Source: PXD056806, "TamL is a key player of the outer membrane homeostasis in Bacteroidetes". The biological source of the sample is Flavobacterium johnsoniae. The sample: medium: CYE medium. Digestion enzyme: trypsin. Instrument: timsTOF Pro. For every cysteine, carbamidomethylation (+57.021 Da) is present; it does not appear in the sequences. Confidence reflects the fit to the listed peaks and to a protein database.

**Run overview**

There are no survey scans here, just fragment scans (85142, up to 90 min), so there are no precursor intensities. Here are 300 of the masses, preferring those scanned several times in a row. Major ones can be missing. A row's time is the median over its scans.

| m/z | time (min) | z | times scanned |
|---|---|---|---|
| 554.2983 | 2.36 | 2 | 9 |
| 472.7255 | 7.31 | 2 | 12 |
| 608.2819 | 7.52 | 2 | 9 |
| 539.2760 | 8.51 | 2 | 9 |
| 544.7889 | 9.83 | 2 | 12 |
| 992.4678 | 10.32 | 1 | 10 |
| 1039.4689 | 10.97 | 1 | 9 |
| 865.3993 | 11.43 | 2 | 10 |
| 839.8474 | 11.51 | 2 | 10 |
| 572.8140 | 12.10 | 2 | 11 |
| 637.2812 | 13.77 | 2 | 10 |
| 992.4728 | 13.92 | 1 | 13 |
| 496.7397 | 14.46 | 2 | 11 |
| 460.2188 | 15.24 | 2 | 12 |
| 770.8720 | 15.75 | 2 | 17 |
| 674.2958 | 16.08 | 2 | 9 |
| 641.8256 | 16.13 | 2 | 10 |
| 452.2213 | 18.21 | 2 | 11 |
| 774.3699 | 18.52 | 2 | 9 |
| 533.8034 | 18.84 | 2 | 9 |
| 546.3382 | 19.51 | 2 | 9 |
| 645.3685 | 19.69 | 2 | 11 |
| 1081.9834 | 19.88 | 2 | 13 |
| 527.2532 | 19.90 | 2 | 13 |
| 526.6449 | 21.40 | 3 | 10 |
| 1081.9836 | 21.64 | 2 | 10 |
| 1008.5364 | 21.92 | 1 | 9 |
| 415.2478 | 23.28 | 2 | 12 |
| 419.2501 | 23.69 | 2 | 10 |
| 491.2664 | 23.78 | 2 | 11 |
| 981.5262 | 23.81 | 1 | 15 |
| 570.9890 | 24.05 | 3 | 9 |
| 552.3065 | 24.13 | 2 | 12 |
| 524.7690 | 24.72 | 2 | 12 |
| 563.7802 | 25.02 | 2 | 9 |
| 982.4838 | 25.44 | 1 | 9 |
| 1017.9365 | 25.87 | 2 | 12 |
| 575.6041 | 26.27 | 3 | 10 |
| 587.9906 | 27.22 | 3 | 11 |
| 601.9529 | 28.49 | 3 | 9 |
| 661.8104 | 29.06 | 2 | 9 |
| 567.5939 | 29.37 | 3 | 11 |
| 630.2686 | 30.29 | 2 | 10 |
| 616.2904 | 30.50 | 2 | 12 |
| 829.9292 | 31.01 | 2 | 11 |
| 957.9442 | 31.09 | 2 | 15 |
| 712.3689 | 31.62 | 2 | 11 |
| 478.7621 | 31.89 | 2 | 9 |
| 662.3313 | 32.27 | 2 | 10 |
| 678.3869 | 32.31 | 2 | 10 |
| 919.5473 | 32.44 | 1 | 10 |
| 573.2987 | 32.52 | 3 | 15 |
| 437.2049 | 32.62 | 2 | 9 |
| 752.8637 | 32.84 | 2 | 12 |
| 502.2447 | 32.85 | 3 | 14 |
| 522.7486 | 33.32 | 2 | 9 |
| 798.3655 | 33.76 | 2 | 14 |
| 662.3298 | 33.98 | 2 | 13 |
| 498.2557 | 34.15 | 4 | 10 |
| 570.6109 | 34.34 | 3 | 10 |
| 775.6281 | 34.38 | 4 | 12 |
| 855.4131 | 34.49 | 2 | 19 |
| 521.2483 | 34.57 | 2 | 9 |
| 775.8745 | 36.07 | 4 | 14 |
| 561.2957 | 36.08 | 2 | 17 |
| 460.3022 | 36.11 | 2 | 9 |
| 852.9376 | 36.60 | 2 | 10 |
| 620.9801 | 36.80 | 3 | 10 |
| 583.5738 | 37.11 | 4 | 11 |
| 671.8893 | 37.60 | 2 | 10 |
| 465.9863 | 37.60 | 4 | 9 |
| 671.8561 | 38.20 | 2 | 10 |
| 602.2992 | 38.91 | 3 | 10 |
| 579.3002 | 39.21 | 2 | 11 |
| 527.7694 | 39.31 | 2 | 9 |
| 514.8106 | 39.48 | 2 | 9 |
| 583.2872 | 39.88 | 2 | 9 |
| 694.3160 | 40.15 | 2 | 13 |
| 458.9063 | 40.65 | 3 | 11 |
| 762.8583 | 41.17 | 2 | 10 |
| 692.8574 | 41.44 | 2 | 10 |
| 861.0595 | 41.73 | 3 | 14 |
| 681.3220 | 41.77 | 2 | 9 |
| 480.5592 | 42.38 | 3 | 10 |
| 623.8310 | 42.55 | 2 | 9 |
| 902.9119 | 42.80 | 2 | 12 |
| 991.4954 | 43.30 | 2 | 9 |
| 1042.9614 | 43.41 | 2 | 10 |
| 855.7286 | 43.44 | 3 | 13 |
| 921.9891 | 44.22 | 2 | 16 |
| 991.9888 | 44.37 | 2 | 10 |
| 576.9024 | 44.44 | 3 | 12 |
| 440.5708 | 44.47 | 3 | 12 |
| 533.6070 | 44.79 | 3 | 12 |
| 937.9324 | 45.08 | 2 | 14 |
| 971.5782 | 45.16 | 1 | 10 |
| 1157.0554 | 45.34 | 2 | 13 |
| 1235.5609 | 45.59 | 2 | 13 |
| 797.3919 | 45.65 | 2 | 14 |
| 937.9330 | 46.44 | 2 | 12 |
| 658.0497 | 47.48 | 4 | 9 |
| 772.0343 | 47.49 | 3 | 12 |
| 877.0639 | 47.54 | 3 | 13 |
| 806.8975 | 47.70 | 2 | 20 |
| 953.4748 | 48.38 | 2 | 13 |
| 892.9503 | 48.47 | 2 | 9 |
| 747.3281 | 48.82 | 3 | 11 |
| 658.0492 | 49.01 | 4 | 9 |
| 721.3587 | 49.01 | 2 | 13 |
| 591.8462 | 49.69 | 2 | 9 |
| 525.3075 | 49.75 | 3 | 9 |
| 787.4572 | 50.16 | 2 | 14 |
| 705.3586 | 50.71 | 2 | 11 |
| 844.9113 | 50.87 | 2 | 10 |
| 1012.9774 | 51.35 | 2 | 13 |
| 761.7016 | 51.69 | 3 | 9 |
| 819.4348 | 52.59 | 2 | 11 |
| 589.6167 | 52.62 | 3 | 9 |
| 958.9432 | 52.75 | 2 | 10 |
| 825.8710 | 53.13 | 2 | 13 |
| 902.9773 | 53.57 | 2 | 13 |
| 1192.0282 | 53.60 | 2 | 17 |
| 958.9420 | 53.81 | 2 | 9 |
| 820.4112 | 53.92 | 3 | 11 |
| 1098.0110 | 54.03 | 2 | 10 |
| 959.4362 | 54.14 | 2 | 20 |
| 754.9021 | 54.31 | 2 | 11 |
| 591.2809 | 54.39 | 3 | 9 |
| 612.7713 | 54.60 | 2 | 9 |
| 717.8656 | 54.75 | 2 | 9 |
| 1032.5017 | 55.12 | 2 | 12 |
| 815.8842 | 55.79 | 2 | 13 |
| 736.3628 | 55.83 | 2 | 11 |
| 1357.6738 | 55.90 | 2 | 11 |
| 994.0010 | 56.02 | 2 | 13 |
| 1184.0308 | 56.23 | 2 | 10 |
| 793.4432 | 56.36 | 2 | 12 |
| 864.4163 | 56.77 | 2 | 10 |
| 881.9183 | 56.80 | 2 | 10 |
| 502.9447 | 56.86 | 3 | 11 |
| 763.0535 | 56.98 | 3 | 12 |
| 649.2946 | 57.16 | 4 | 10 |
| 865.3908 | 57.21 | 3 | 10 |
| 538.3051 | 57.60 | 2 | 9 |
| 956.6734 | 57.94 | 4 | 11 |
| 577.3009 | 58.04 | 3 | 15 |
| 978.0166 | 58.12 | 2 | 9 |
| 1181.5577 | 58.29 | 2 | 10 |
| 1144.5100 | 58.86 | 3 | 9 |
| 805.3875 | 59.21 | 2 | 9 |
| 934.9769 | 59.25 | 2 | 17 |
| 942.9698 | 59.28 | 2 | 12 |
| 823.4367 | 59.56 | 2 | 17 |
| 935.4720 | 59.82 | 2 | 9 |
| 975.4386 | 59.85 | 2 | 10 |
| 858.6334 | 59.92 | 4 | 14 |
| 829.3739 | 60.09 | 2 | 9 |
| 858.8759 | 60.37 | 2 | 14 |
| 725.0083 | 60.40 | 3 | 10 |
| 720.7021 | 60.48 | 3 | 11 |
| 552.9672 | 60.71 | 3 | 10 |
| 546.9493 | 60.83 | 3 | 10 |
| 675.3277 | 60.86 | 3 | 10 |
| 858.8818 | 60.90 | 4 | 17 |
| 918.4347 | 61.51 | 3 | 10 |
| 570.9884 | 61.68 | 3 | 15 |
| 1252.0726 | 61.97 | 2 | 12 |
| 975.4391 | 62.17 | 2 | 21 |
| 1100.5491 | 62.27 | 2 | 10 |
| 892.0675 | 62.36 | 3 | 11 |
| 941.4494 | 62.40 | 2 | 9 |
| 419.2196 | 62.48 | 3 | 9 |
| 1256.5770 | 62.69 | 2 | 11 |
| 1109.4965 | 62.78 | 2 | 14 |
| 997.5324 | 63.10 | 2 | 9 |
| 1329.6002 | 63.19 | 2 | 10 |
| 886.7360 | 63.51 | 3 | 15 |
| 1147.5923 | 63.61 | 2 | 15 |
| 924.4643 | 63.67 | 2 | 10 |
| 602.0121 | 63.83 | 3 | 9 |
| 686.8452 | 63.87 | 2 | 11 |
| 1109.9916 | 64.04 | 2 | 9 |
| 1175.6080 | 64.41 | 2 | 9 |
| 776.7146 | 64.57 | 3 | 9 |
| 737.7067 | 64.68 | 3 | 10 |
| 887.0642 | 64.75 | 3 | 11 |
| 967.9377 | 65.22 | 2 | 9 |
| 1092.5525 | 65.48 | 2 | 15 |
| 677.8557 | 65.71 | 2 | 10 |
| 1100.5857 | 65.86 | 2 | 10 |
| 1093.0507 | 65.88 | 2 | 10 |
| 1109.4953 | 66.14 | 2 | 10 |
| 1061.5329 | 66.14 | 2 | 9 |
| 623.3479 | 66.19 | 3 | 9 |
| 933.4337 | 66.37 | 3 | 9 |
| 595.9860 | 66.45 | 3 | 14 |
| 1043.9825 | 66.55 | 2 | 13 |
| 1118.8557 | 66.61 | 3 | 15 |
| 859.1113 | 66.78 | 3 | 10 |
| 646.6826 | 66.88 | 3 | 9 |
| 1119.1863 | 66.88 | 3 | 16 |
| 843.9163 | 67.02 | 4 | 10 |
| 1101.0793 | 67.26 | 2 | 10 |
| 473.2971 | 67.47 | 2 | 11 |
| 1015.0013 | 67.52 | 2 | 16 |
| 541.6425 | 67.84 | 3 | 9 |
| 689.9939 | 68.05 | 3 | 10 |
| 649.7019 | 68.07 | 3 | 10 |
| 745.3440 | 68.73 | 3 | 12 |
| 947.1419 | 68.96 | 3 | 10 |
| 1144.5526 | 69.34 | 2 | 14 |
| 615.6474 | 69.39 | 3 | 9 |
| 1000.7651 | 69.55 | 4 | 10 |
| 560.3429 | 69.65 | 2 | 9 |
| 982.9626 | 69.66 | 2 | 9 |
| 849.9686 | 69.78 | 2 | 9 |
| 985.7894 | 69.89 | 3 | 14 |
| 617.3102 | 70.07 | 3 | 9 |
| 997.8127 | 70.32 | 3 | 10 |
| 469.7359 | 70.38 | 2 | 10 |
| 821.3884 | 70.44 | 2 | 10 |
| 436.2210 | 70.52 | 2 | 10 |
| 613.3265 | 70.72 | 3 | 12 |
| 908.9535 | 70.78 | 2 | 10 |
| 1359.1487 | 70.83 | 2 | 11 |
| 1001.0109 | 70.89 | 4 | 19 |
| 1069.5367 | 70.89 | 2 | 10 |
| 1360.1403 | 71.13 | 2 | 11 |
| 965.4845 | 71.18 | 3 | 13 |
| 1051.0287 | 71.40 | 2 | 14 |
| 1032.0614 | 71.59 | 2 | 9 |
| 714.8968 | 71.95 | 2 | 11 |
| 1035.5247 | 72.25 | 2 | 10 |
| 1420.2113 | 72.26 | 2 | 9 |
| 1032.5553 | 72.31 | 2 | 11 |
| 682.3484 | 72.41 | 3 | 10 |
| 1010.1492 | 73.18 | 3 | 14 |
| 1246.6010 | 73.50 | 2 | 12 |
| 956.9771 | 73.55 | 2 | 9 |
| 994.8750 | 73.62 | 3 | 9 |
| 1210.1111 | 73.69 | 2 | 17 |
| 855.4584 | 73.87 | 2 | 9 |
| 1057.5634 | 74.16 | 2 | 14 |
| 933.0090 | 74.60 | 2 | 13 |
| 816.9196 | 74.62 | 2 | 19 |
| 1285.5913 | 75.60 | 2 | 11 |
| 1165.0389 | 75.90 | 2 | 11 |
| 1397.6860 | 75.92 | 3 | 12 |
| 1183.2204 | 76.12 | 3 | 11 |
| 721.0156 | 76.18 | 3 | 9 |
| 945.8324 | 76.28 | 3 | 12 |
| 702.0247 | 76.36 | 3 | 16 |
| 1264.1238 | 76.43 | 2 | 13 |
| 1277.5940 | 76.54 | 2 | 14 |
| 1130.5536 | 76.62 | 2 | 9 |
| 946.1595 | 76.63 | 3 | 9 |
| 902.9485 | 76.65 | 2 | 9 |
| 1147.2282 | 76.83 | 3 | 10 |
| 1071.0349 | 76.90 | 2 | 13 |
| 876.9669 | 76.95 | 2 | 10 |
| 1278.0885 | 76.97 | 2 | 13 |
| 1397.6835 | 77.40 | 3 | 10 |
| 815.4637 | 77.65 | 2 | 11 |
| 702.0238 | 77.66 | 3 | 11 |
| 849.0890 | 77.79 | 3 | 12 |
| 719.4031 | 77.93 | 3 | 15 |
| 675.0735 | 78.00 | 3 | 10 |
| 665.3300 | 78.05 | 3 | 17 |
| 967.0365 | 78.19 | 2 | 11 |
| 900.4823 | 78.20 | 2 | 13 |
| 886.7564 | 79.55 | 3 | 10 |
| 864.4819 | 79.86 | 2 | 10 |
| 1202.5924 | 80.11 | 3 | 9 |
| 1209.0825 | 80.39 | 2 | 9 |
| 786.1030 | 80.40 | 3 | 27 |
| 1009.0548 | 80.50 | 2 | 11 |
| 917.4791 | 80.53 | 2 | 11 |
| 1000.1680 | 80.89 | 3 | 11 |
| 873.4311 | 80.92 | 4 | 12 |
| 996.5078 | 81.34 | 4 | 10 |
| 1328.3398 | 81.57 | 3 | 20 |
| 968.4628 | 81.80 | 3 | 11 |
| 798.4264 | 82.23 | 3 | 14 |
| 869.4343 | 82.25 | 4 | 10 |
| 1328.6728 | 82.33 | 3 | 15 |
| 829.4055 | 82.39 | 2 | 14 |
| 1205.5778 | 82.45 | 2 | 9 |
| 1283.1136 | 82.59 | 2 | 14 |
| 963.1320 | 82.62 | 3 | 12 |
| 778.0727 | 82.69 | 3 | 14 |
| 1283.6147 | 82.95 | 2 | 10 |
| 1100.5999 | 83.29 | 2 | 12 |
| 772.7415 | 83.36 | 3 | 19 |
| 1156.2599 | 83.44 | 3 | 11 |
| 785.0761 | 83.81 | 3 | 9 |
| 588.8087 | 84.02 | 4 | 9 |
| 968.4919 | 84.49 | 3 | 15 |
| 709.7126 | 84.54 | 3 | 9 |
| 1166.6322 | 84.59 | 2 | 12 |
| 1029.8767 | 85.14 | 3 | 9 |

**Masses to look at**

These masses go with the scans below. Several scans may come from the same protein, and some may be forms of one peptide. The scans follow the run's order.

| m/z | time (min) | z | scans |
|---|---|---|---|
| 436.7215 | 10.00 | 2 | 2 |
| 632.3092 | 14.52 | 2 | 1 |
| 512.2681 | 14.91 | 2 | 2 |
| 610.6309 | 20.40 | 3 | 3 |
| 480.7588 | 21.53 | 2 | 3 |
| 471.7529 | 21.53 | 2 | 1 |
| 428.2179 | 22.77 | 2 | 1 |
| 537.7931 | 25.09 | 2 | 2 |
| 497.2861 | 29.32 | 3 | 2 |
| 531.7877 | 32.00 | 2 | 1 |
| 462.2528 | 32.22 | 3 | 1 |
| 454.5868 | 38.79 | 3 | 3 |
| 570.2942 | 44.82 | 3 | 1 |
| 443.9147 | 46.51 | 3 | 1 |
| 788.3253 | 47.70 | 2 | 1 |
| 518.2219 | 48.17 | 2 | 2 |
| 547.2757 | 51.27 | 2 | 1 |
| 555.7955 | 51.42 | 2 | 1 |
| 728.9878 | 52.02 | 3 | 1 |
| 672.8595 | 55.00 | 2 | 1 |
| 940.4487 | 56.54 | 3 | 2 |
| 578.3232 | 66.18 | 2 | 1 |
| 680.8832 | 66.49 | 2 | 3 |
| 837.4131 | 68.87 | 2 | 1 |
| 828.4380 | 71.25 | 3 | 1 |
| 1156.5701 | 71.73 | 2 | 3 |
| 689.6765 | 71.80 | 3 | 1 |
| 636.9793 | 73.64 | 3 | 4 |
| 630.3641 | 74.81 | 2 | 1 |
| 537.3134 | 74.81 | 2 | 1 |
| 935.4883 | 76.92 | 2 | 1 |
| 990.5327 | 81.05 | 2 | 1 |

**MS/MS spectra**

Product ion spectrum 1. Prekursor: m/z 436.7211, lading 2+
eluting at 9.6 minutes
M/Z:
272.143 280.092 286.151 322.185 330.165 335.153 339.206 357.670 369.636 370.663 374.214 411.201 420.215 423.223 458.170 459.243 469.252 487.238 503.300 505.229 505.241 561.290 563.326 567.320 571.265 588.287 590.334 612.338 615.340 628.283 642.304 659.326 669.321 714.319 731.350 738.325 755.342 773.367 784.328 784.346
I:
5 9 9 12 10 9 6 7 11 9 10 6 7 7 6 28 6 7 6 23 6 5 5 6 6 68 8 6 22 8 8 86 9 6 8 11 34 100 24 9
Annotated peaks: 322.185 y2 +FR | 459.243 y3 +H | 588.287 y4 +E | 659.326 y5 +A | 330.165 y5 2+ | 773.367 y6 +N | 571.265 y4-NH3 | 642.304 y5-NH3
Interpretation: VNAEHFR
Confidence in the match: 99%
Runners-up: n/a
From: asparaginase (SAMN05444388_101669, A0A1M5H2C4)

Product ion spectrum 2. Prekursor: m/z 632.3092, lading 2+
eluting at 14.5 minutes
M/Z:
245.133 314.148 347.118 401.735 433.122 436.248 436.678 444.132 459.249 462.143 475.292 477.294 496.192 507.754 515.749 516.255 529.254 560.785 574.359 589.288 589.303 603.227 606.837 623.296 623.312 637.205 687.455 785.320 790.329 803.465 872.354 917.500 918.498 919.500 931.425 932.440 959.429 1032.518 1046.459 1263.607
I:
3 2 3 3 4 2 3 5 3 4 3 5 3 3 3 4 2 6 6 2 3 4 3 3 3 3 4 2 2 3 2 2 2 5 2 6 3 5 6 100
Annotated peaks: 574.359 y5 | 401.735 y7 2+ +DL | 459.249 y8 2+ +D | 1032.518 y9 +D | 347.118 b4 | 462.143 b5 +D | 1046.459 b10 | 507.754 y9-H2O 2+ | 444.132 b5-H2O | 623.296 parent-H2O 2+ | 1263.607 parent
Interpretation: SGSDDDLVKEAK
Confidence in the match: 99%
Runners-up: n/a
From: DNA-binding response regulator, NarL/FixJ family, contains REC and HTH domains (SAMN05444388_10916, A0A1M6P7Q0)

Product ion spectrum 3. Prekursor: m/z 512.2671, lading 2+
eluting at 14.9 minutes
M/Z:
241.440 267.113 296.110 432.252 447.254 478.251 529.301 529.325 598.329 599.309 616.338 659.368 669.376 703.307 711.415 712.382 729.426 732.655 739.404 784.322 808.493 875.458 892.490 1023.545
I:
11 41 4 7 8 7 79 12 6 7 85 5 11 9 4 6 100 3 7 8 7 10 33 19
Annotated peaks: 432.252 y3 +EKR | 529.301 y4 +P | 616.338 y5 +S | 729.426 y6 +I | 892.490 y7 +Y | 598.329 y5-H2O | 599.309 y5-NH3 | 711.415 y6-H2O | 712.382 y6-NH3 | 875.458 y7-NH3 | 703.307 b6-H2O | 267.113 a2
Interpretation: MYISPEKR
Confidence in the match: 99%
Runners-up: n/a
From: PgPepO oligopeptidase peptidase family M13 (Fjoh_0959, A5FLC8)

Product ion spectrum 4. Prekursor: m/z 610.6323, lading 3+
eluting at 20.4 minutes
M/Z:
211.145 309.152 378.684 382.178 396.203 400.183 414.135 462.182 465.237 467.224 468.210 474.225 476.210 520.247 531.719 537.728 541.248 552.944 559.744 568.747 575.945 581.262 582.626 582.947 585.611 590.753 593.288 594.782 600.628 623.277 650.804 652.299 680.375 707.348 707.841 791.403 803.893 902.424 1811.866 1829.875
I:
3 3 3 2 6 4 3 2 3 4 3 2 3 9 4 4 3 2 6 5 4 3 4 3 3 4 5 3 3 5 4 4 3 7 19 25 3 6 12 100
Annotated peaks: 467.224 y3 +YER | 581.262 y4 +N | 791.403 y6 +PI | 396.203 y6 2+ | 593.288 y10 2+ | 650.804 y11 2+ +D | 707.348 y12 2+ +L | 902.424 b9 | 520.247 b10 2+ +H | 400.183 b4-NH3 | 378.684 b7-H2O 2+ | 1829.875 parent
Interpretation: SSNKLDEAGHPINYER
Confidence in the match: 90%
Runners-up: n/a
From: Ribonuclease 3 (rnc, A0A1M6Q2R7)

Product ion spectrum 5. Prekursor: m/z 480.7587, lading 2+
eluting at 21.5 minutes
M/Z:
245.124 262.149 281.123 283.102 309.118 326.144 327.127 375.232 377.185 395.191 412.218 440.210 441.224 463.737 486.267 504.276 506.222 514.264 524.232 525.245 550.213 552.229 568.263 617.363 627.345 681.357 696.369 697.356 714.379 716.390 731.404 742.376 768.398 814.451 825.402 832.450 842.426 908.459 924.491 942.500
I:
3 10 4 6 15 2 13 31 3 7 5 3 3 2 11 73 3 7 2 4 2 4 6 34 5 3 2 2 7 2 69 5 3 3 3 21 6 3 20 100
Annotated peaks: 262.149 y2 +SR | 375.232 y3 +L | 504.276 y4 +E | 617.363 y5 +L | 731.404 y6 +N | 832.450 y7 +T | 245.124 y2-NH3 | 486.267 y4-H2O | 714.379 y6-NH3 | 814.451 y7-H2O | 326.144 b3-H2O | 327.127 b3-NH3 | 440.210 b4-NH3 | 568.263 b5-H2O | 681.357 b6-H2O | 768.398 b7-H2O
Interpretation: QTNLELSR
Confidence in the match: 99%
Runners-up: n/a
From: Phosphate transport regulator (SAMN05444388_105325, A0A1M7BC86)

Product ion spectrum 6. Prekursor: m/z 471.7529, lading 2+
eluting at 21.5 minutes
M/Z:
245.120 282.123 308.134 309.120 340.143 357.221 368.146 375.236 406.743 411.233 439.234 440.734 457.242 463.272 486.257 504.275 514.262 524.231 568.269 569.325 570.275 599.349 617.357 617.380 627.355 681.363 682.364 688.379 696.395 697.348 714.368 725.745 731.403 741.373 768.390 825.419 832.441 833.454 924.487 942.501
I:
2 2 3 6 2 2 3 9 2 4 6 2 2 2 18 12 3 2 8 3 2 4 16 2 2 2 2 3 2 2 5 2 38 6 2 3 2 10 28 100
Relative to scan 5, the neutral mass is about 18.01 Da lighter. The peaks in common include that scan's y3, y4, y5 and y6.
Annotated peaks: 375.236 y3 +LSR | 504.275 y4 +E | 617.357 y5 +L | 731.403 y6 +N | 439.234 b4 | 568.269 b5 +E | 681.363 b6 +L | 768.390 b7 +S | 245.120 y2-NH3 | 357.221 y3-H2O | 599.349 y5-H2O | 714.368 y6-NH3 | 308.134 b3-H2O | 309.120 b3-NH3 | 411.233 a4 | 942.501 parent
Interpretation: QT(-18.01)NLELSR
Confidence in the match: 85%
Runners-up: none of these - 15%
From: Phosphate transport regulator (SAMN05444388_105325, A0A1M7BC86)

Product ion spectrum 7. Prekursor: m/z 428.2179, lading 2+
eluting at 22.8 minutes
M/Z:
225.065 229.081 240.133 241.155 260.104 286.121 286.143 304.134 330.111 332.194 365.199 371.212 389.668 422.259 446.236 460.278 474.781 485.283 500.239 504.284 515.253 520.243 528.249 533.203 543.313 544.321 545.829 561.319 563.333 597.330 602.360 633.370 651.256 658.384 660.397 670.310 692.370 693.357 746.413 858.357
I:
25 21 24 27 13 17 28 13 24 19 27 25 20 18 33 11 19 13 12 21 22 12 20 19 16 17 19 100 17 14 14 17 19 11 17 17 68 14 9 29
Annotated peaks: 460.278 y4 | 561.319 y5 +T | 692.370 y6 +M | 543.313 y5-H2O | 286.121 int(MTA-H2O) | 304.134 int(MTA)
Interpretation: YMTALEK
Confidence in the match: 95%
Runners-up: n/a
From: PgPepO oligopeptidase peptidase family M13 (Fjoh_0959, A5FLC8)

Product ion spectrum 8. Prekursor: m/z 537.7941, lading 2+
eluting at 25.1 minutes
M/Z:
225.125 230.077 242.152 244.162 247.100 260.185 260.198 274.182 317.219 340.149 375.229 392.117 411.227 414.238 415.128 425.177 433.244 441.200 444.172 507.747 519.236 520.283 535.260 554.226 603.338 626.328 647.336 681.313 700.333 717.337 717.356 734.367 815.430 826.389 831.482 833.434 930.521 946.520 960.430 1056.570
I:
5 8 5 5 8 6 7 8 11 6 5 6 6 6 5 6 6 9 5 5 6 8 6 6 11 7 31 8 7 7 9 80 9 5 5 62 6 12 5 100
Annotated peaks: 260.198 y2 +LK | 317.219 y3 +G | 647.336 y6 +TNN(+0.98) | 734.367 y7 +S | 833.434 y8 +V | 946.520 y9 +I | 242.152 b2 +QI | 414.238 y4-H2O | 717.337 y7-NH3 | 815.430 y8-H2O | 225.125 b2-NH3 | 411.227 b4-NH3 | 230.077 int(NN(+0.98))
Interpretation: QIVSTNN(+0.98)GLK
Confidence in the match: 70%
Runners-up: QIVSTN(+0.98)NGLK - 25%
From: WavE lipopolysaccharide synthesis (Fjoh_0346, A5FN41)

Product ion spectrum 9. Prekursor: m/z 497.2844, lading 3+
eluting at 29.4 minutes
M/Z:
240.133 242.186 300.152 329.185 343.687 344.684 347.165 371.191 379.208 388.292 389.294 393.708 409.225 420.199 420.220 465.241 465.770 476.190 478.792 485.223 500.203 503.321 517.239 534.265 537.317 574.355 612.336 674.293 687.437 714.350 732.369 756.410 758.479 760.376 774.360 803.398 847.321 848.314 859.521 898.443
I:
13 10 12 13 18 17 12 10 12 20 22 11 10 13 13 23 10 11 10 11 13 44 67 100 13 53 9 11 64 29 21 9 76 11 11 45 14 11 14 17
Annotated peaks: 388.292 y3 +LKK | 503.321 y4 +D | 574.355 y5 +A | 687.437 y6 +I | 758.479 y7 +A | 859.521 y8 +T | 478.792 y9 2+ +P | 420.220 b3 +KQY | 534.265 b4 +N | 732.369 b6 +PT | 803.398 b7 +A | 240.133 b2-NH3 | 517.239 b4-NH3 | 714.350 b6-H2O | 242.186 int(LK) | 300.152 int(IAD) | 371.191 int(AIAD)
Interpretation: KQYNPTAIADLKK
Confidence in the match: 99%
Runners-up: n/a
From: PgPepO oligopeptidase peptidase family M13 (Fjoh_0959, A5FLC8)

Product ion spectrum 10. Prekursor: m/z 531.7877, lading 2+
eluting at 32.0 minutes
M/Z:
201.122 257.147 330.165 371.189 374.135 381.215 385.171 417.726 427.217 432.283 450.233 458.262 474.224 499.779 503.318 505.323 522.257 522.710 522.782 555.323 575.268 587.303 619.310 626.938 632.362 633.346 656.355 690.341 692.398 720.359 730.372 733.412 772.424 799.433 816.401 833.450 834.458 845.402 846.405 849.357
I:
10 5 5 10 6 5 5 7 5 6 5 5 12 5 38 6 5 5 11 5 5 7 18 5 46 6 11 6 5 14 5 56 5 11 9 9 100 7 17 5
Annotated peaks: 432.283 y4 | 503.318 y5 +A | 632.362 y6 +E | 733.412 y7 +T | 834.458 y8 +T | 417.726 y8 2+ | 330.165 b3 +DIT | 201.122 a2 | 522.782 parent-H2O 2+
Interpretation: DITTEAAITK
Confidence in the match: 99%
Runners-up: n/a
From: asparaginase (SAMN05444388_101669, A0A1M5H2C4)

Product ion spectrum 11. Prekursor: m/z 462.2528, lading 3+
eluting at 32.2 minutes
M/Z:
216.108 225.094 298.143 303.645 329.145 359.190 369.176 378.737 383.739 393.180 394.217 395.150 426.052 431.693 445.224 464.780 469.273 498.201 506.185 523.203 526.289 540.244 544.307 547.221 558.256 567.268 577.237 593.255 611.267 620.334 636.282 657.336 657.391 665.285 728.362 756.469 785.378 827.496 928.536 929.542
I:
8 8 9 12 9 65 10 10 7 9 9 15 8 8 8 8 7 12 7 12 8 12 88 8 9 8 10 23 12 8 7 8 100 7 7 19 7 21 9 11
Annotated peaks: 359.190 y3 +PDK | 544.307 y5 +GK | 657.391 y6 +L | 756.469 y7 +V | 378.737 y7 2+ | 827.496 y8 +A | 928.536 y9 +T | 464.780 y9 2+ | 558.256 b5 | 728.362 b7 +AV | 469.273 y4-H2O | 526.289 y5-H2O | 620.334 y12-NH3 2+ | 225.094 b2-H2O | 540.244 b5-H2O | 611.267 b6-H2O | 329.145 int(NDV)
Interpretation: QNDVTAVLGKPDK
Confidence in the match: 99%
Runners-up: n/a
From: Uncharacterized protein (SAMN05444388_105106, A0A1M7BTM5)

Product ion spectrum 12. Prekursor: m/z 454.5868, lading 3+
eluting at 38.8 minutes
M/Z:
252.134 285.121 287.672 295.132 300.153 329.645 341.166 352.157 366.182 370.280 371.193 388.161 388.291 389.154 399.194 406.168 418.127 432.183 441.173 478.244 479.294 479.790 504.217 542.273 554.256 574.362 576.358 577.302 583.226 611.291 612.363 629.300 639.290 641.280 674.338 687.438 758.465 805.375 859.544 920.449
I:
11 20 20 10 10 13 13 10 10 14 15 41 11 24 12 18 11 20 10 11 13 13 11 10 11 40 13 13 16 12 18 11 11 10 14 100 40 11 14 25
Compared with scan 9, the neutral mass is about 128.09 Da lighter. The peaks in common include that scan's y3, y5, y6 and y7. Shifted by that mass: scan 9's b4 to 406.168 (b3 here).
Annotated peaks: 388.291 y3 +LKK | 574.362 y5 +AD | 687.438 y6 +I | 758.465 y7 +A | 406.168 b3 +QYN | 370.280 y3-H2O | 388.161 b3-H2O | 300.153 int(IAD) | 371.193 int(AIAD)
Interpretation: QYNPTAIADLKK
Confidence in the match: 90%
Runners-up: n/a
From: PgPepO oligopeptidase peptidase family M13 (Fjoh_0959, A5FLC8)

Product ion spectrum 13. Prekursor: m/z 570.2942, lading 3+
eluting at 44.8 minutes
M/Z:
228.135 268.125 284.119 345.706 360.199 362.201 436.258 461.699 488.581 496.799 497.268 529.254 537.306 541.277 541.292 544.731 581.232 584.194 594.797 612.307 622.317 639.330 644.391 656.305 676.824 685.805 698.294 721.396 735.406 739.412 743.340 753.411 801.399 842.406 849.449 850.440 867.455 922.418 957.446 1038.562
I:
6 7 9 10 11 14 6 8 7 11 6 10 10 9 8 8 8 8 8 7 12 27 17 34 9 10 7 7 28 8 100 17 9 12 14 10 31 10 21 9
Annotated peaks: 362.201 y3 +NTK | 656.305 y5 +YM | 743.340 y6 +S | 842.406 y7 +V | 612.307 y11 2+ | 676.824 y12 2+ +E | 753.411 b7 | 867.455 b8 +N | 622.317 b6-H2O | 735.406 b7-H2O | 849.449 b8-H2O | 228.135 int(IN)
Interpretation: EVKEPGINVSYMNTK
Confidence in the match: 99%
Runners-up: n/a
From: PgPepO oligopeptidase peptidase family M13 (Fjoh_0959, A5FLC8)

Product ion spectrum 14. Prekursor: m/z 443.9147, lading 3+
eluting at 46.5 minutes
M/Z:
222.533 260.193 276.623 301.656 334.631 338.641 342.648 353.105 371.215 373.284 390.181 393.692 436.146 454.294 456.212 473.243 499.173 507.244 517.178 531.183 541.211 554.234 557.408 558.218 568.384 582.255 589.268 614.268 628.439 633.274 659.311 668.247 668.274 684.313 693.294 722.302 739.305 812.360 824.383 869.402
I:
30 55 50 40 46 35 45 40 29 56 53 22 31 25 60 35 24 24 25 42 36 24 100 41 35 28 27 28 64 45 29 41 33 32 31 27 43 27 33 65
Annotated peaks: 260.193 y2 +LK | 373.284 y3 +I | 557.408 y5 +LA | 628.439 y6 +A | 473.243 b4 | 456.212 b4-NH3 | 684.313 b6-H2O | 342.648 b6-H2O 2+ | 869.402 b8-NH3
Interpretation: QKTDDNALAILK
Confidence in the match: 90%
Runners-up: n/a
From: PgPepO oligopeptidase peptidase family M13 (Fjoh_0959, A5FLC8)

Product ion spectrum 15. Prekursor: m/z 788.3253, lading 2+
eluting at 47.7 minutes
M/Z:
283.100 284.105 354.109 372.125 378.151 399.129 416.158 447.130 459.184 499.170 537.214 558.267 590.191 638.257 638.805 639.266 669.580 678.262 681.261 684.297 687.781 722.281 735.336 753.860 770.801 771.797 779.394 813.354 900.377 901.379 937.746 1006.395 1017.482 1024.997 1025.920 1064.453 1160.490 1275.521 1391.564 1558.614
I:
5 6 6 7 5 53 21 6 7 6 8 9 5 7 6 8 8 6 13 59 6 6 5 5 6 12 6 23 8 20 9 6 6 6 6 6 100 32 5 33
Annotated peaks: 684.297 y6 | 813.354 y7 +E | 900.377 y8 +S | 1160.490 y10 +PY | 1275.521 y11 +D | 638.257 y11 2+ | 416.158 b3 +WND | 1006.395 b9 | 284.105 b2-NH3 | 399.129 b3-NH3
Interpretation: WNDPYSEGGYEMK
Confidence in the match: 99%
Runners-up: n/a
From: WavE lipopolysaccharide synthesis (Fjoh_0346, A5FN41)

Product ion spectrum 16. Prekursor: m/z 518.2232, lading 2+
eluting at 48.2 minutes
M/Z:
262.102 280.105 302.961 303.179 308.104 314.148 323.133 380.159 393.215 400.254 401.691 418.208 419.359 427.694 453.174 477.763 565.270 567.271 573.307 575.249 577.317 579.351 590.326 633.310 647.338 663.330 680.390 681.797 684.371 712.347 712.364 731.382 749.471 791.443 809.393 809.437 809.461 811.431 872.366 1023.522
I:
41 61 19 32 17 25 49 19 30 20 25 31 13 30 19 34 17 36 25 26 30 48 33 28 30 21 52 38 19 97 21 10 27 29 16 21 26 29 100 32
Annotated peaks: 303.179 y2 +QR | 418.208 y3 +D | 565.270 y4 +F | 712.347 y5 +F | 872.366 y6 +C
Interpretation: YCFFDQR
Confidence in the match: 99%
Runners-up: n/a
From: WavE lipopolysaccharide synthesis (Fjoh_0346, A5FN41)

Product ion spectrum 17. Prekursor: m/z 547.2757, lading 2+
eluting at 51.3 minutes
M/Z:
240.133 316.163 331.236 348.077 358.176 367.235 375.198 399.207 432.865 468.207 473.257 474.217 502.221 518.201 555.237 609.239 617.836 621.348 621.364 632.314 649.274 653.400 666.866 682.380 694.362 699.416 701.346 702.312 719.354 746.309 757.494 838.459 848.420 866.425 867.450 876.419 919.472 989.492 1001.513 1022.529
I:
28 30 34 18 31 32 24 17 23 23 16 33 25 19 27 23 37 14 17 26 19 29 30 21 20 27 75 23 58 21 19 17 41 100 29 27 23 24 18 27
Annotated peaks: 331.236 y3 +LAK | 632.314 y6 +GED | 719.354 y7 +S | 866.425 y8 +F | 375.198 b3 +NLF | 876.419 b8 | 701.346 y7-H2O | 848.420 y8-H2O | 358.176 b3-NH3 | 502.221 b5-NH3 | 746.309 b7-NH3
Interpretation: NLFSGEDLAK
Confidence in the match: 90%
Runners-up: n/a
From: DNA-binding response regulator, NarL/FixJ family, contains REC and HTH domains (SAMN05444388_10916, A0A1M6P7Q0)

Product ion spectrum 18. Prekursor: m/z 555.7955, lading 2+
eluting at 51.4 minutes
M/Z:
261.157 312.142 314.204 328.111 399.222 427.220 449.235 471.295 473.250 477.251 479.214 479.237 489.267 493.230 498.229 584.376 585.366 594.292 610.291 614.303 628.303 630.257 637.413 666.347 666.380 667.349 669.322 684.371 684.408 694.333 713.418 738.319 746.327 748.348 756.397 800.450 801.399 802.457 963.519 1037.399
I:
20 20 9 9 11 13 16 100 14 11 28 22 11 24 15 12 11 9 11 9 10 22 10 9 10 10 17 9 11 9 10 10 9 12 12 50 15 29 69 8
Annotated peaks: 261.157 y2 +NK | 471.295 y4 +PL | 584.376 y5 +I | 713.418 y6 +E | 800.450 y7 +S | 963.519 y8 +Y | 473.250 y8-H2O 2+ | 427.220 int(SEIP) | 493.230 int(YSEI)
Interpretation: FYSEIPLNK
Confidence in the match: 99%
Runners-up: n/a
From: WavE lipopolysaccharide synthesis (Fjoh_0346, A5FN41)

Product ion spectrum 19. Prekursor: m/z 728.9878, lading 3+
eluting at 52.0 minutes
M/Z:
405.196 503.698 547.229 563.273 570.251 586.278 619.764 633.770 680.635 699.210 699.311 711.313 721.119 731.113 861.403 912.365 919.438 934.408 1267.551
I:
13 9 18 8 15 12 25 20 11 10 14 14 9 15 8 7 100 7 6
Annotated peaks: -
Interpretation: none found

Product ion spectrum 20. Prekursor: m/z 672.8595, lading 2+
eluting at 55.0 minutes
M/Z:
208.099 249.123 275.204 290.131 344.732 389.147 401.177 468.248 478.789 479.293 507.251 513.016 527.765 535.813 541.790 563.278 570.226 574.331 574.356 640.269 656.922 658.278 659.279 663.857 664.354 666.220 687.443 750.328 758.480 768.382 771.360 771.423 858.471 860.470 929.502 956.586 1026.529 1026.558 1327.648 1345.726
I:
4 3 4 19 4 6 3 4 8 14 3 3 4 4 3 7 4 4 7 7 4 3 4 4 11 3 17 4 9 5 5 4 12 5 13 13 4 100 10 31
Compared with scan 12, this peptide measures about 17.03 Da lighter. Recurring here: that scan's y5, y6 and y7.
Annotated peaks: 275.204 y2 +KK | 574.356 y5 +ADL | 687.443 y6 +I | 758.480 y7 +A | 956.586 y9 +PT | 478.789 y9 2+ | 535.813 y10 2+ +N | 389.147 b3 +(-17.03)-QYN | 658.278 b6 +PTA | 771.360 b7 +I | 570.226 b5-NH3 | 640.269 b6-H2O | 663.857 parent-H2O 2+ | 664.354 parent-NH3 2+
Interpretation: (-17.03)-QYNPTAIADLKK
Confidence in the match: 99%
Runners-up: n/a
From: PgPepO oligopeptidase peptidase family M13 (Fjoh_0959, A5FLC8)

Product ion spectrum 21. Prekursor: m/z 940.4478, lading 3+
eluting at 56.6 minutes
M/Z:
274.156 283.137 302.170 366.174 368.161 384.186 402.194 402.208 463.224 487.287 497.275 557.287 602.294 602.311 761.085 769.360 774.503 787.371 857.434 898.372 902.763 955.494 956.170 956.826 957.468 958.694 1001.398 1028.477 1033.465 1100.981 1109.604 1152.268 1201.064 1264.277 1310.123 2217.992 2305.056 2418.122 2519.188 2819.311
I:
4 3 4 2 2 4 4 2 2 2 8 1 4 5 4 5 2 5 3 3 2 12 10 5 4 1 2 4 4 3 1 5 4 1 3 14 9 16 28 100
Annotated peaks: 2217.992 y20 | 2305.056 y21 +S | 2418.122 y22 +L | 2519.188 y23 +T | 402.194 b4 | 602.311 b6 +LS | 857.434 b9 +PGT | 1100.981 y20-NH3 2+ | 1201.064 y22-NH3 2+ | 283.137 b3-H2O | 384.186 b4-H2O | 497.275 b5-H2O | 2819.311 parent | 302.170 int(TLS)
Interpretation: NSVTLSPGTLGLSDKDYYNSDDKDSK
Confidence in the match: 60%
Runners-up: none of these - 40%
From: PgPepO oligopeptidase peptidase family M13 (Fjoh_0959, A5FLC8), if the peptide is right

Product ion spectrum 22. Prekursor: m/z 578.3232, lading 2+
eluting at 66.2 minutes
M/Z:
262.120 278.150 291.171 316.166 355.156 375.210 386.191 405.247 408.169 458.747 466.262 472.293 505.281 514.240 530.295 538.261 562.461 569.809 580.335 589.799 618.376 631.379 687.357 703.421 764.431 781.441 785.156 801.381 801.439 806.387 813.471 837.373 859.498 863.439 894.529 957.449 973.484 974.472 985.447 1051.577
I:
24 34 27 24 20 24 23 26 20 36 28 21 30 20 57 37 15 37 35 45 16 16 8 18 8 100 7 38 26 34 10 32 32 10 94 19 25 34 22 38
Annotated peaks: 618.376 y6 | 781.441 y7 +Y | 894.529 y8 +I | 262.120 b2 +NF | 538.261 b4 +IY | 764.431 y7-NH3 | 569.809 parent-NH3 2+
Interpretation: NFIYIGTLSK
Confidence in the match: 90%
Runners-up: n/a
From: Transcriptional regulator, GntR family (Fjoh_4138, A5FCC5)

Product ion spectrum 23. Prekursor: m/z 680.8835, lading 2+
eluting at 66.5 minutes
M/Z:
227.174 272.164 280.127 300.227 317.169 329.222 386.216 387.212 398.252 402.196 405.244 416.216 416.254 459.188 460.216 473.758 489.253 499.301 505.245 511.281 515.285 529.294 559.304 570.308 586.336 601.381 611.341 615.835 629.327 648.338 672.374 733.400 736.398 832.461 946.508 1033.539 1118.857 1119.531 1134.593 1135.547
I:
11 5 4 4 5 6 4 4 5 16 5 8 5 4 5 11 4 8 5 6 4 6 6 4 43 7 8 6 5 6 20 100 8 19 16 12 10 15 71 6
Annotated peaks: 386.216 y3 +NPR | 499.301 y4 +L | 586.336 y5 +S | 733.400 y6 +F | 832.461 y7 +V | 946.508 y8 +N | 473.758 y8 2+ | 1033.539 y9 +S | 1134.593 y10 +T | 227.174 b2 +II | 529.294 b5 +TSN | 615.835 y11-NH3 2+ | 511.281 b5-H2O | 611.341 b6-NH3 | 300.227 a3 | 672.374 parent-NH3 2+ | 402.196 int(TSNV) | 416.216 int(ITSN)
Interpretation: IITSNVFSLNPR
Confidence in the match: 99%
Runners-up: n/a
From: WavE lipopolysaccharide synthesis (Fjoh_0346, A5FN41)

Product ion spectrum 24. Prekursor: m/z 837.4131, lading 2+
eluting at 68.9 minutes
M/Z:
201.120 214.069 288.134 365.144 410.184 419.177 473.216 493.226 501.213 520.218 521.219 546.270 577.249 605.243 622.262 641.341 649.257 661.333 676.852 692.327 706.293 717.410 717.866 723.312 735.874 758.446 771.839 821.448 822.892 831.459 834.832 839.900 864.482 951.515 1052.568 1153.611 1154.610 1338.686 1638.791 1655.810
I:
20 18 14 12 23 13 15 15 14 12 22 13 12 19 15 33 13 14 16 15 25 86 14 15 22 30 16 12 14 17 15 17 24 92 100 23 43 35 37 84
Annotated peaks: 717.410 y6 | 864.482 y7 +F | 951.515 y8 +S | 1052.568 y9 +T | 1153.611 y10 +T | 641.341 y11 2+ +Q | 1338.686 y12 +G | 521.219 b5 | 622.262 b6 +T | 723.312 b7 +T | 661.333 y12-NH3 2+ | 605.243 b6-NH3 | 706.293 b7-NH3 | 493.226 a5
Interpretation: GFMGQTTSFNETLIK
Confidence in the match: 99%
Runners-up: n/a
From: Asparagine synthetase B (SAMN05444388_10314, A0A1M5KC50)

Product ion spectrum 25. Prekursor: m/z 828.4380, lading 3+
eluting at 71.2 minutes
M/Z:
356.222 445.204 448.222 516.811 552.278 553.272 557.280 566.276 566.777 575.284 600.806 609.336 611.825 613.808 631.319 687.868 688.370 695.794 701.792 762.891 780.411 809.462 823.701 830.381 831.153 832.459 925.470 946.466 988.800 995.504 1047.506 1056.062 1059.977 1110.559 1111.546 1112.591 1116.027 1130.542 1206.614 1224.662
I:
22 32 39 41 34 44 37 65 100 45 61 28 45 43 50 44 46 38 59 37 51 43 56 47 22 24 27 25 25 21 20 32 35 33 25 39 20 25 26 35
Annotated peaks: 609.336 y5 | 809.462 y7 +SL | 995.504 y9 +AD | 611.825 y11 2+ +LN | 946.466 b8 | 1047.506 b9 +T | 631.319 b11 2+ +TI | 687.868 b12 2+ +L | 780.411 b14 2+ +NA | 1130.542 b10-H2O | 566.276 b10-NH3 2+ | 1110.559 b20-H2O 2+ | 688.370 b12 2+ isotope
Interpretation: YSNIKDPQTTILNADSLVTYAR
Confidence in the match: 90%
Runners-up: n/a
From: Arginase/agmatinase/formiminoglutamase (Fjoh_4687, A5FAT5)

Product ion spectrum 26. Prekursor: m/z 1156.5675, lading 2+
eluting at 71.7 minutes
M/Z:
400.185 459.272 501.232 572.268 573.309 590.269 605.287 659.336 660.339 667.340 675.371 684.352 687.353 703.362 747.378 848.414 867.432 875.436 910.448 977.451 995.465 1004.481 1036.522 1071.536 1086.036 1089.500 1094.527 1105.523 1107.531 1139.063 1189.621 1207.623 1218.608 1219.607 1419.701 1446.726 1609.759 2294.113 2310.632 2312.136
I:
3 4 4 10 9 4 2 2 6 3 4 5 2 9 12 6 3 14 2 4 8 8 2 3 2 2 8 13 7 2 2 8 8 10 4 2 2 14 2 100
Annotated peaks: 459.272 y4 | 573.309 y6 +GG | 660.339 y7 +S | 747.378 y8 +S | 875.436 y9 +Q | 1004.481 y10 +E | 1105.523 y11 +T | 1218.608 y12 +L | 659.336 y13 2+ +V | 1446.726 y14 +E | 1609.759 y15 +Y | 590.269 b7 | 703.362 b8 +L | 995.465 b10 +YE | 1094.527 b11 +V | 1207.623 b12 +L | 400.185 b5-H2O | 501.232 b6-H2O | 572.268 b7-H2O | 848.414 b9-H2O | 977.451 b10-H2O | 1189.621 b12-H2O | 1419.701 b14-H2O | 675.371 a8 | 2312.136 parent | 1219.607 y12 isotope
Interpretation: TAASSTALYEVLTEQSSGGGNIR
Confidence in the match: 99%
Runners-up: n/a
From: PrcB C-terminal (SAMN05444388_10249, A0A1M6XRW0)

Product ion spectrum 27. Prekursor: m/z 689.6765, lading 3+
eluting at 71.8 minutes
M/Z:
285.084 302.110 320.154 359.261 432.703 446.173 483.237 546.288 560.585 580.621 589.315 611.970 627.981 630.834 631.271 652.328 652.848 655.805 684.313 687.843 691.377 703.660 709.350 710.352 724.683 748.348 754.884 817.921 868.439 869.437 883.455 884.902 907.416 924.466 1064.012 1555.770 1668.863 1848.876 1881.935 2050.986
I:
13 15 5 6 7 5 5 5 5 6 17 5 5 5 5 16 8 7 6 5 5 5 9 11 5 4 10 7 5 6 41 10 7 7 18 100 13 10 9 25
Annotated peaks: 359.261 y3 +LVK | 1555.770 y13 | 1668.863 y14 +I | 883.455 y15 2+ +P | 302.110 b2 +WD
Interpretation: WDPIPSMLCQNHTQLVK
Confidence in the match: 90%
Runners-up: n/a
From: Asparagine synthetase B (SAMN05444388_10314, A0A1M5KC50)

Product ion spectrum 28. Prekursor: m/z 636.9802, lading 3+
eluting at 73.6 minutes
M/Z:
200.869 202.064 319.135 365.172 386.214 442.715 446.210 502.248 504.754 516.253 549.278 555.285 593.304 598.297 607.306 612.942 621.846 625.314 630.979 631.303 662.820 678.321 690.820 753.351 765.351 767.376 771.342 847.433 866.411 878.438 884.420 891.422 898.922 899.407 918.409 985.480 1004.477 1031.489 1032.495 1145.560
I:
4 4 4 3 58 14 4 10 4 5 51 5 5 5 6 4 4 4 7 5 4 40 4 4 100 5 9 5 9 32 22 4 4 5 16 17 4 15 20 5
Annotated peaks: 386.214 y3 +PNR | 549.278 y4 +Y | 678.321 y5 +E | 765.351 y6 +S | 878.438 y7 +L | 884.420 b8 | 442.715 b8 2+ | 1031.489 b9 +F | 516.253 b9 2+ | 866.411 b8-H2O | 607.306 b11-H2O 2+ | 753.351 b13-H2O 2+ | 630.979 parent-H2O 3+ | 631.303 parent-NH3 3+ | 1032.495 b9 isotope
Interpretation: LSHNGFIDFLSEYPNR
Confidence in the match: 90%
Runners-up: n/a
From: WavE lipopolysaccharide synthesis (Fjoh_0346, A5FN41)

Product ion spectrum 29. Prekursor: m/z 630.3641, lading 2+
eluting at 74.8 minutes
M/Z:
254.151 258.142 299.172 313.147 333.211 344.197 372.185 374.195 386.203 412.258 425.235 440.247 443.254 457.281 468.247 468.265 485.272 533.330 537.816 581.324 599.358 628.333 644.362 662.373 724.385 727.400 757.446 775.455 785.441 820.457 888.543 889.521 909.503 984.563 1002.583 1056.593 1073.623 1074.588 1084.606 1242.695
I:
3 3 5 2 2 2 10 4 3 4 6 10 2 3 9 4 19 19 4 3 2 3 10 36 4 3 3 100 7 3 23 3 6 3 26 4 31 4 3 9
Annotated peaks: 333.211 y3 +SVK | 533.330 y5 +SI | 662.373 y6 +E | 775.455 y7 +L | 888.543 y8 +I | 1002.583 y9 +N | 1073.623 y10 +A | 372.185 b4 | 485.272 b5 +I | 727.400 b7 +LE | 644.362 y6-H2O | 757.446 y7-H2O | 1056.593 y10-NH3 | 468.247 b5-NH3 | 909.503 b9-H2O | 457.281 a5 | 299.172 int(ANI) | 412.258 int(ANIL) | 443.254 int(ILES)
Interpretation: SVANILESISVK
Confidence in the match: 99%
Runners-up: n/a
From: Phosphate transport regulator (SAMN05444388_105325, A0A1M7BC86)

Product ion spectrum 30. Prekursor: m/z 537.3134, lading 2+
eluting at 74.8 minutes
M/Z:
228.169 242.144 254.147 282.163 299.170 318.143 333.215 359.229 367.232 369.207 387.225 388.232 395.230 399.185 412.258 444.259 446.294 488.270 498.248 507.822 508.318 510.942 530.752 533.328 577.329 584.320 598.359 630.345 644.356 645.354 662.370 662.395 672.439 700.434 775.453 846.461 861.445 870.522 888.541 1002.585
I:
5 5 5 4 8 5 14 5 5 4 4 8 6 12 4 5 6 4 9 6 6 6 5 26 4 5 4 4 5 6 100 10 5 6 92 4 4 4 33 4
Against scan 29, the neutral mass is about 186.10 Da lighter. The peaks in common include scan 29's y3, y5, y6, y7, y8 and y9. Moved by the same mass: that scan's b5 to 299.170 (b3 here).
Annotated peaks: 333.215 y3 +SVK | 446.294 y4 +I | 533.328 y5 +S | 662.370 y6 +E | 775.453 y7 +L | 388.232 y7 2+ | 888.541 y8 +I | 1002.585 y9 +N | 299.170 b3 +ANI | 412.258 b4 +L | 228.169 y2-H2O | 644.356 y6-H2O | 645.354 y6-NH3 | 870.522 y8-H2O | 395.230 b4-NH3 | 387.225 int(SISV)
Interpretation: ANILESISVK
Confidence in the match: 99%
Runners-up: n/a
From: Phosphate transport regulator (SAMN05444388_105325, A0A1M7BC86)

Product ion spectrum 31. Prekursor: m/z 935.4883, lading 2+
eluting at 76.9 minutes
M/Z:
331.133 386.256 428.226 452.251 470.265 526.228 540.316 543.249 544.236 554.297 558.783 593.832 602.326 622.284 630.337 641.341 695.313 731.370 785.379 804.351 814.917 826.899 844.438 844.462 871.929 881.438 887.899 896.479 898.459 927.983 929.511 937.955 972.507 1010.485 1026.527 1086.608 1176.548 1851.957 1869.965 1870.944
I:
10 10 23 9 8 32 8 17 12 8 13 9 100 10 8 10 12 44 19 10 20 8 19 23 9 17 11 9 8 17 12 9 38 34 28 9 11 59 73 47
Annotated peaks: 602.326 y5 | 731.370 y6 +E | 844.462 y7 +L | 972.507 y8 +Q | 814.917 y13 2+ | 428.226 b3 +QLW | 543.249 b4 +D | 785.379 b6 +IE | 898.459 b7 +L | 1026.527 b8 +Q | 526.228 b4-NH3 | 881.438 b7-NH3 | 1869.965 parent | 544.236 int(WDIE)
Interpretation: QLWDIELQLEPQTTR
Confidence in the match: 99%
Runners-up: n/a
From: WavE lipopolysaccharide synthesis (Fjoh_0346, A5FN41)

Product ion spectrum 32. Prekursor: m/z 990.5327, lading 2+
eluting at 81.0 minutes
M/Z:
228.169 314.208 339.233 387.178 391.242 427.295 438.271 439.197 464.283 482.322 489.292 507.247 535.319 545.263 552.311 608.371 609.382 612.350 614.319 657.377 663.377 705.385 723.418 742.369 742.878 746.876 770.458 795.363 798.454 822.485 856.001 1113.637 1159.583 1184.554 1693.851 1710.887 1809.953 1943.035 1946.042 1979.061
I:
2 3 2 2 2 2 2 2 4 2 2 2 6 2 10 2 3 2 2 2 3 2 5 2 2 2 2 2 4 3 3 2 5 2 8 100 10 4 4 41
Annotated peaks: 464.283 y4 | 535.319 y5 +A | 663.377 y6 +Q | 1809.953 y16 | 608.371 b6 | 1693.851 y15-NH3 | 705.385 b7-NH3 | 438.271 int(VPIQ) | 439.197 int(FYQ) | 552.311 int(PIQNV)
Interpretation: AVVPIQNVDAFYQAFGIK
Confidence in the match: 90%
Runners-up: n/a
From: PgPepO oligopeptidase peptidase family M13 (Fjoh_0959, A5FLC8)

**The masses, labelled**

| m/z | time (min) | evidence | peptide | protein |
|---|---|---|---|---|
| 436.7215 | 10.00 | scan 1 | VNAEHFR | asparaginase (A0A1M5H2C4) |
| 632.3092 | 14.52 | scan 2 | SGSDDDLVKEAK | DNA-binding response regulator, NarL/FixJ family, contains REC and HTH domains (A0A1M6P7Q0) |
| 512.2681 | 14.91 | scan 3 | MYISPEKR | PgPepO oligopeptidase peptidase family M13 (A5FLC8) |
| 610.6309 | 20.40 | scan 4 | SSNKLDEAGHPINYER | rnc |
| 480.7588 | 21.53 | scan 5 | QTNLELSR | Phosphate transport regulator (A0A1M7BC86) |
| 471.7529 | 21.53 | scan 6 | QT(-18.01)NLELSR | Phosphate transport regulator (A0A1M7BC86) |
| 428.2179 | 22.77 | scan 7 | YMTALEK | PgPepO oligopeptidase peptidase family M13 (A5FLC8) |
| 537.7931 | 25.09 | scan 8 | QIVSTNN(+0.98)GLK (site uncertain) | WavE lipopolysaccharide synthesis (A5FN41) |
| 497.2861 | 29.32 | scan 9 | KQYNPTAIADLKK | PgPepO oligopeptidase peptidase family M13 (A5FLC8) |
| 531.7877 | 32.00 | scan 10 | DITTEAAITK | asparaginase (A0A1M5H2C4) |
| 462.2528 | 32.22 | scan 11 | QNDVTAVLGKPDK | Uncharacterized protein (A0A1M7BTM5) |
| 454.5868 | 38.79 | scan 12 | QYNPTAIADLKK | PgPepO oligopeptidase peptidase family M13 (A5FLC8) |
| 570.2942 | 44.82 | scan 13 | EVKEPGINVSYMNTK | PgPepO oligopeptidase peptidase family M13 (A5FLC8) |
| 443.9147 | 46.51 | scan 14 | QKTDDNALAILK | PgPepO oligopeptidase peptidase family M13 (A5FLC8) |
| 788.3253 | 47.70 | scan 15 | WNDPYSEGGYEMK | WavE lipopolysaccharide synthesis (A5FN41) |
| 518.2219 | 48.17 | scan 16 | YCFFDQR | WavE lipopolysaccharide synthesis (A5FN41) |
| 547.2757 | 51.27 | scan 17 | NLFSGEDLAK | DNA-binding response regulator, NarL/FixJ family, contains REC and HTH domains (A0A1M6P7Q0) |
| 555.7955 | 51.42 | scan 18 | FYSEIPLNK | WavE lipopolysaccharide synthesis (A5FN41) |
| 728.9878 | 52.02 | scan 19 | unknown | - |
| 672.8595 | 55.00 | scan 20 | (-17.03)-QYNPTAIADLKK | PgPepO oligopeptidase peptidase family M13 (A5FLC8) |
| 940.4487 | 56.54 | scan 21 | NSVTLSPGTLGLSDKDYYNSDDKDSK (uncertain) | PgPepO oligopeptidase peptidase family M13 (A5FLC8), if the peptide is right |
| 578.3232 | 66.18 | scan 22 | NFIYIGTLSK | Transcriptional regulator, GntR family (A5FCC5) |
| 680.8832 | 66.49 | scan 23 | IITSNVFSLNPR | WavE lipopolysaccharide synthesis (A5FN41) |
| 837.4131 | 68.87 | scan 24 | GFMGQTTSFNETLIK | Asparagine synthetase B (A0A1M5KC50) |
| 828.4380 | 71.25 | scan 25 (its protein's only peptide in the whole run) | YSNIKDPQTTILNADSLVTYAR | Arginase/agmatinase/formiminoglutamase (A5FAT5) (rests on one peptide) |
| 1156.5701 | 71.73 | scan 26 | TAASSTALYEVLTEQSSGGGNIR | PrcB C-terminal (A0A1M6XRW0) |
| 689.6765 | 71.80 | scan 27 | WDPIPSMLCQNHTQLVK | Asparagine synthetase B (A0A1M5KC50) |
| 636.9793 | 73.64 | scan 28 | LSHNGFIDFLSEYPNR | WavE lipopolysaccharide synthesis (A5FN41) |
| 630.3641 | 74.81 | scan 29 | SVANILESISVK | Phosphate transport regulator (A0A1M7BC86) |
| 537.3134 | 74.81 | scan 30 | ANILESISVK | Phosphate transport regulator (A0A1M7BC86) |
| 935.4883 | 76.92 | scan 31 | QLWDIELQLEPQTTR | WavE lipopolysaccharide synthesis (A5FN41) |
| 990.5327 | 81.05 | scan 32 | AVVPIQNVDAFYQAFGIK | PgPepO oligopeptidase peptidase family M13 (A5FLC8) |

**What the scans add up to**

- Scans 1 and 10: 2 peptides of asparaginase (SAMN05444388_101669, A0A1M5H2C4). These scans cover residues 169-175 and 306-315 of its 343 residues.
- Scans 2 and 17: 2 peptides of DNA-binding response regulator, NarL/FixJ family, contains REC and HTH domains (SAMN05444388_10916, A0A1M6P7Q0). These scans cover residues 83-92 and 216-227 of its 232 residues.
- Scans 3, 7, 9, 12, 13, 14, 20 and 32: 7 peptides of PgPepO oligopeptidase peptidase family M13 (Fjoh_0959, A5FLC8). These scans cover residues 39-53, 89-100, 263-275, 304-310, 665-682 and 687-694 of its 698 residues. Scan 21 may belong here too.
- Scans 5, 6, 29 and 30: 3 peptides of Phosphate transport regulator (SAMN05444388_105325, A0A1M7BC86). These scans cover residues 66-73 and 201-212 of its 214 residues.
- Scans 8, 15, 16, 18, 23, 28 and 31: 7 peptides of WavE lipopolysaccharide synthesis (Fjoh_0346, A5FN41). These scans cover residues 89-98, 114-129, 132-150, 172-186, 195-207 and 230-238 of its 328 residues.
- Scans 24 and 27: 2 peptides of Asparagine synthetase B (SAMN05444388_10314, A0A1M5KC50). These scans cover residues 311-342 of its 419 residues.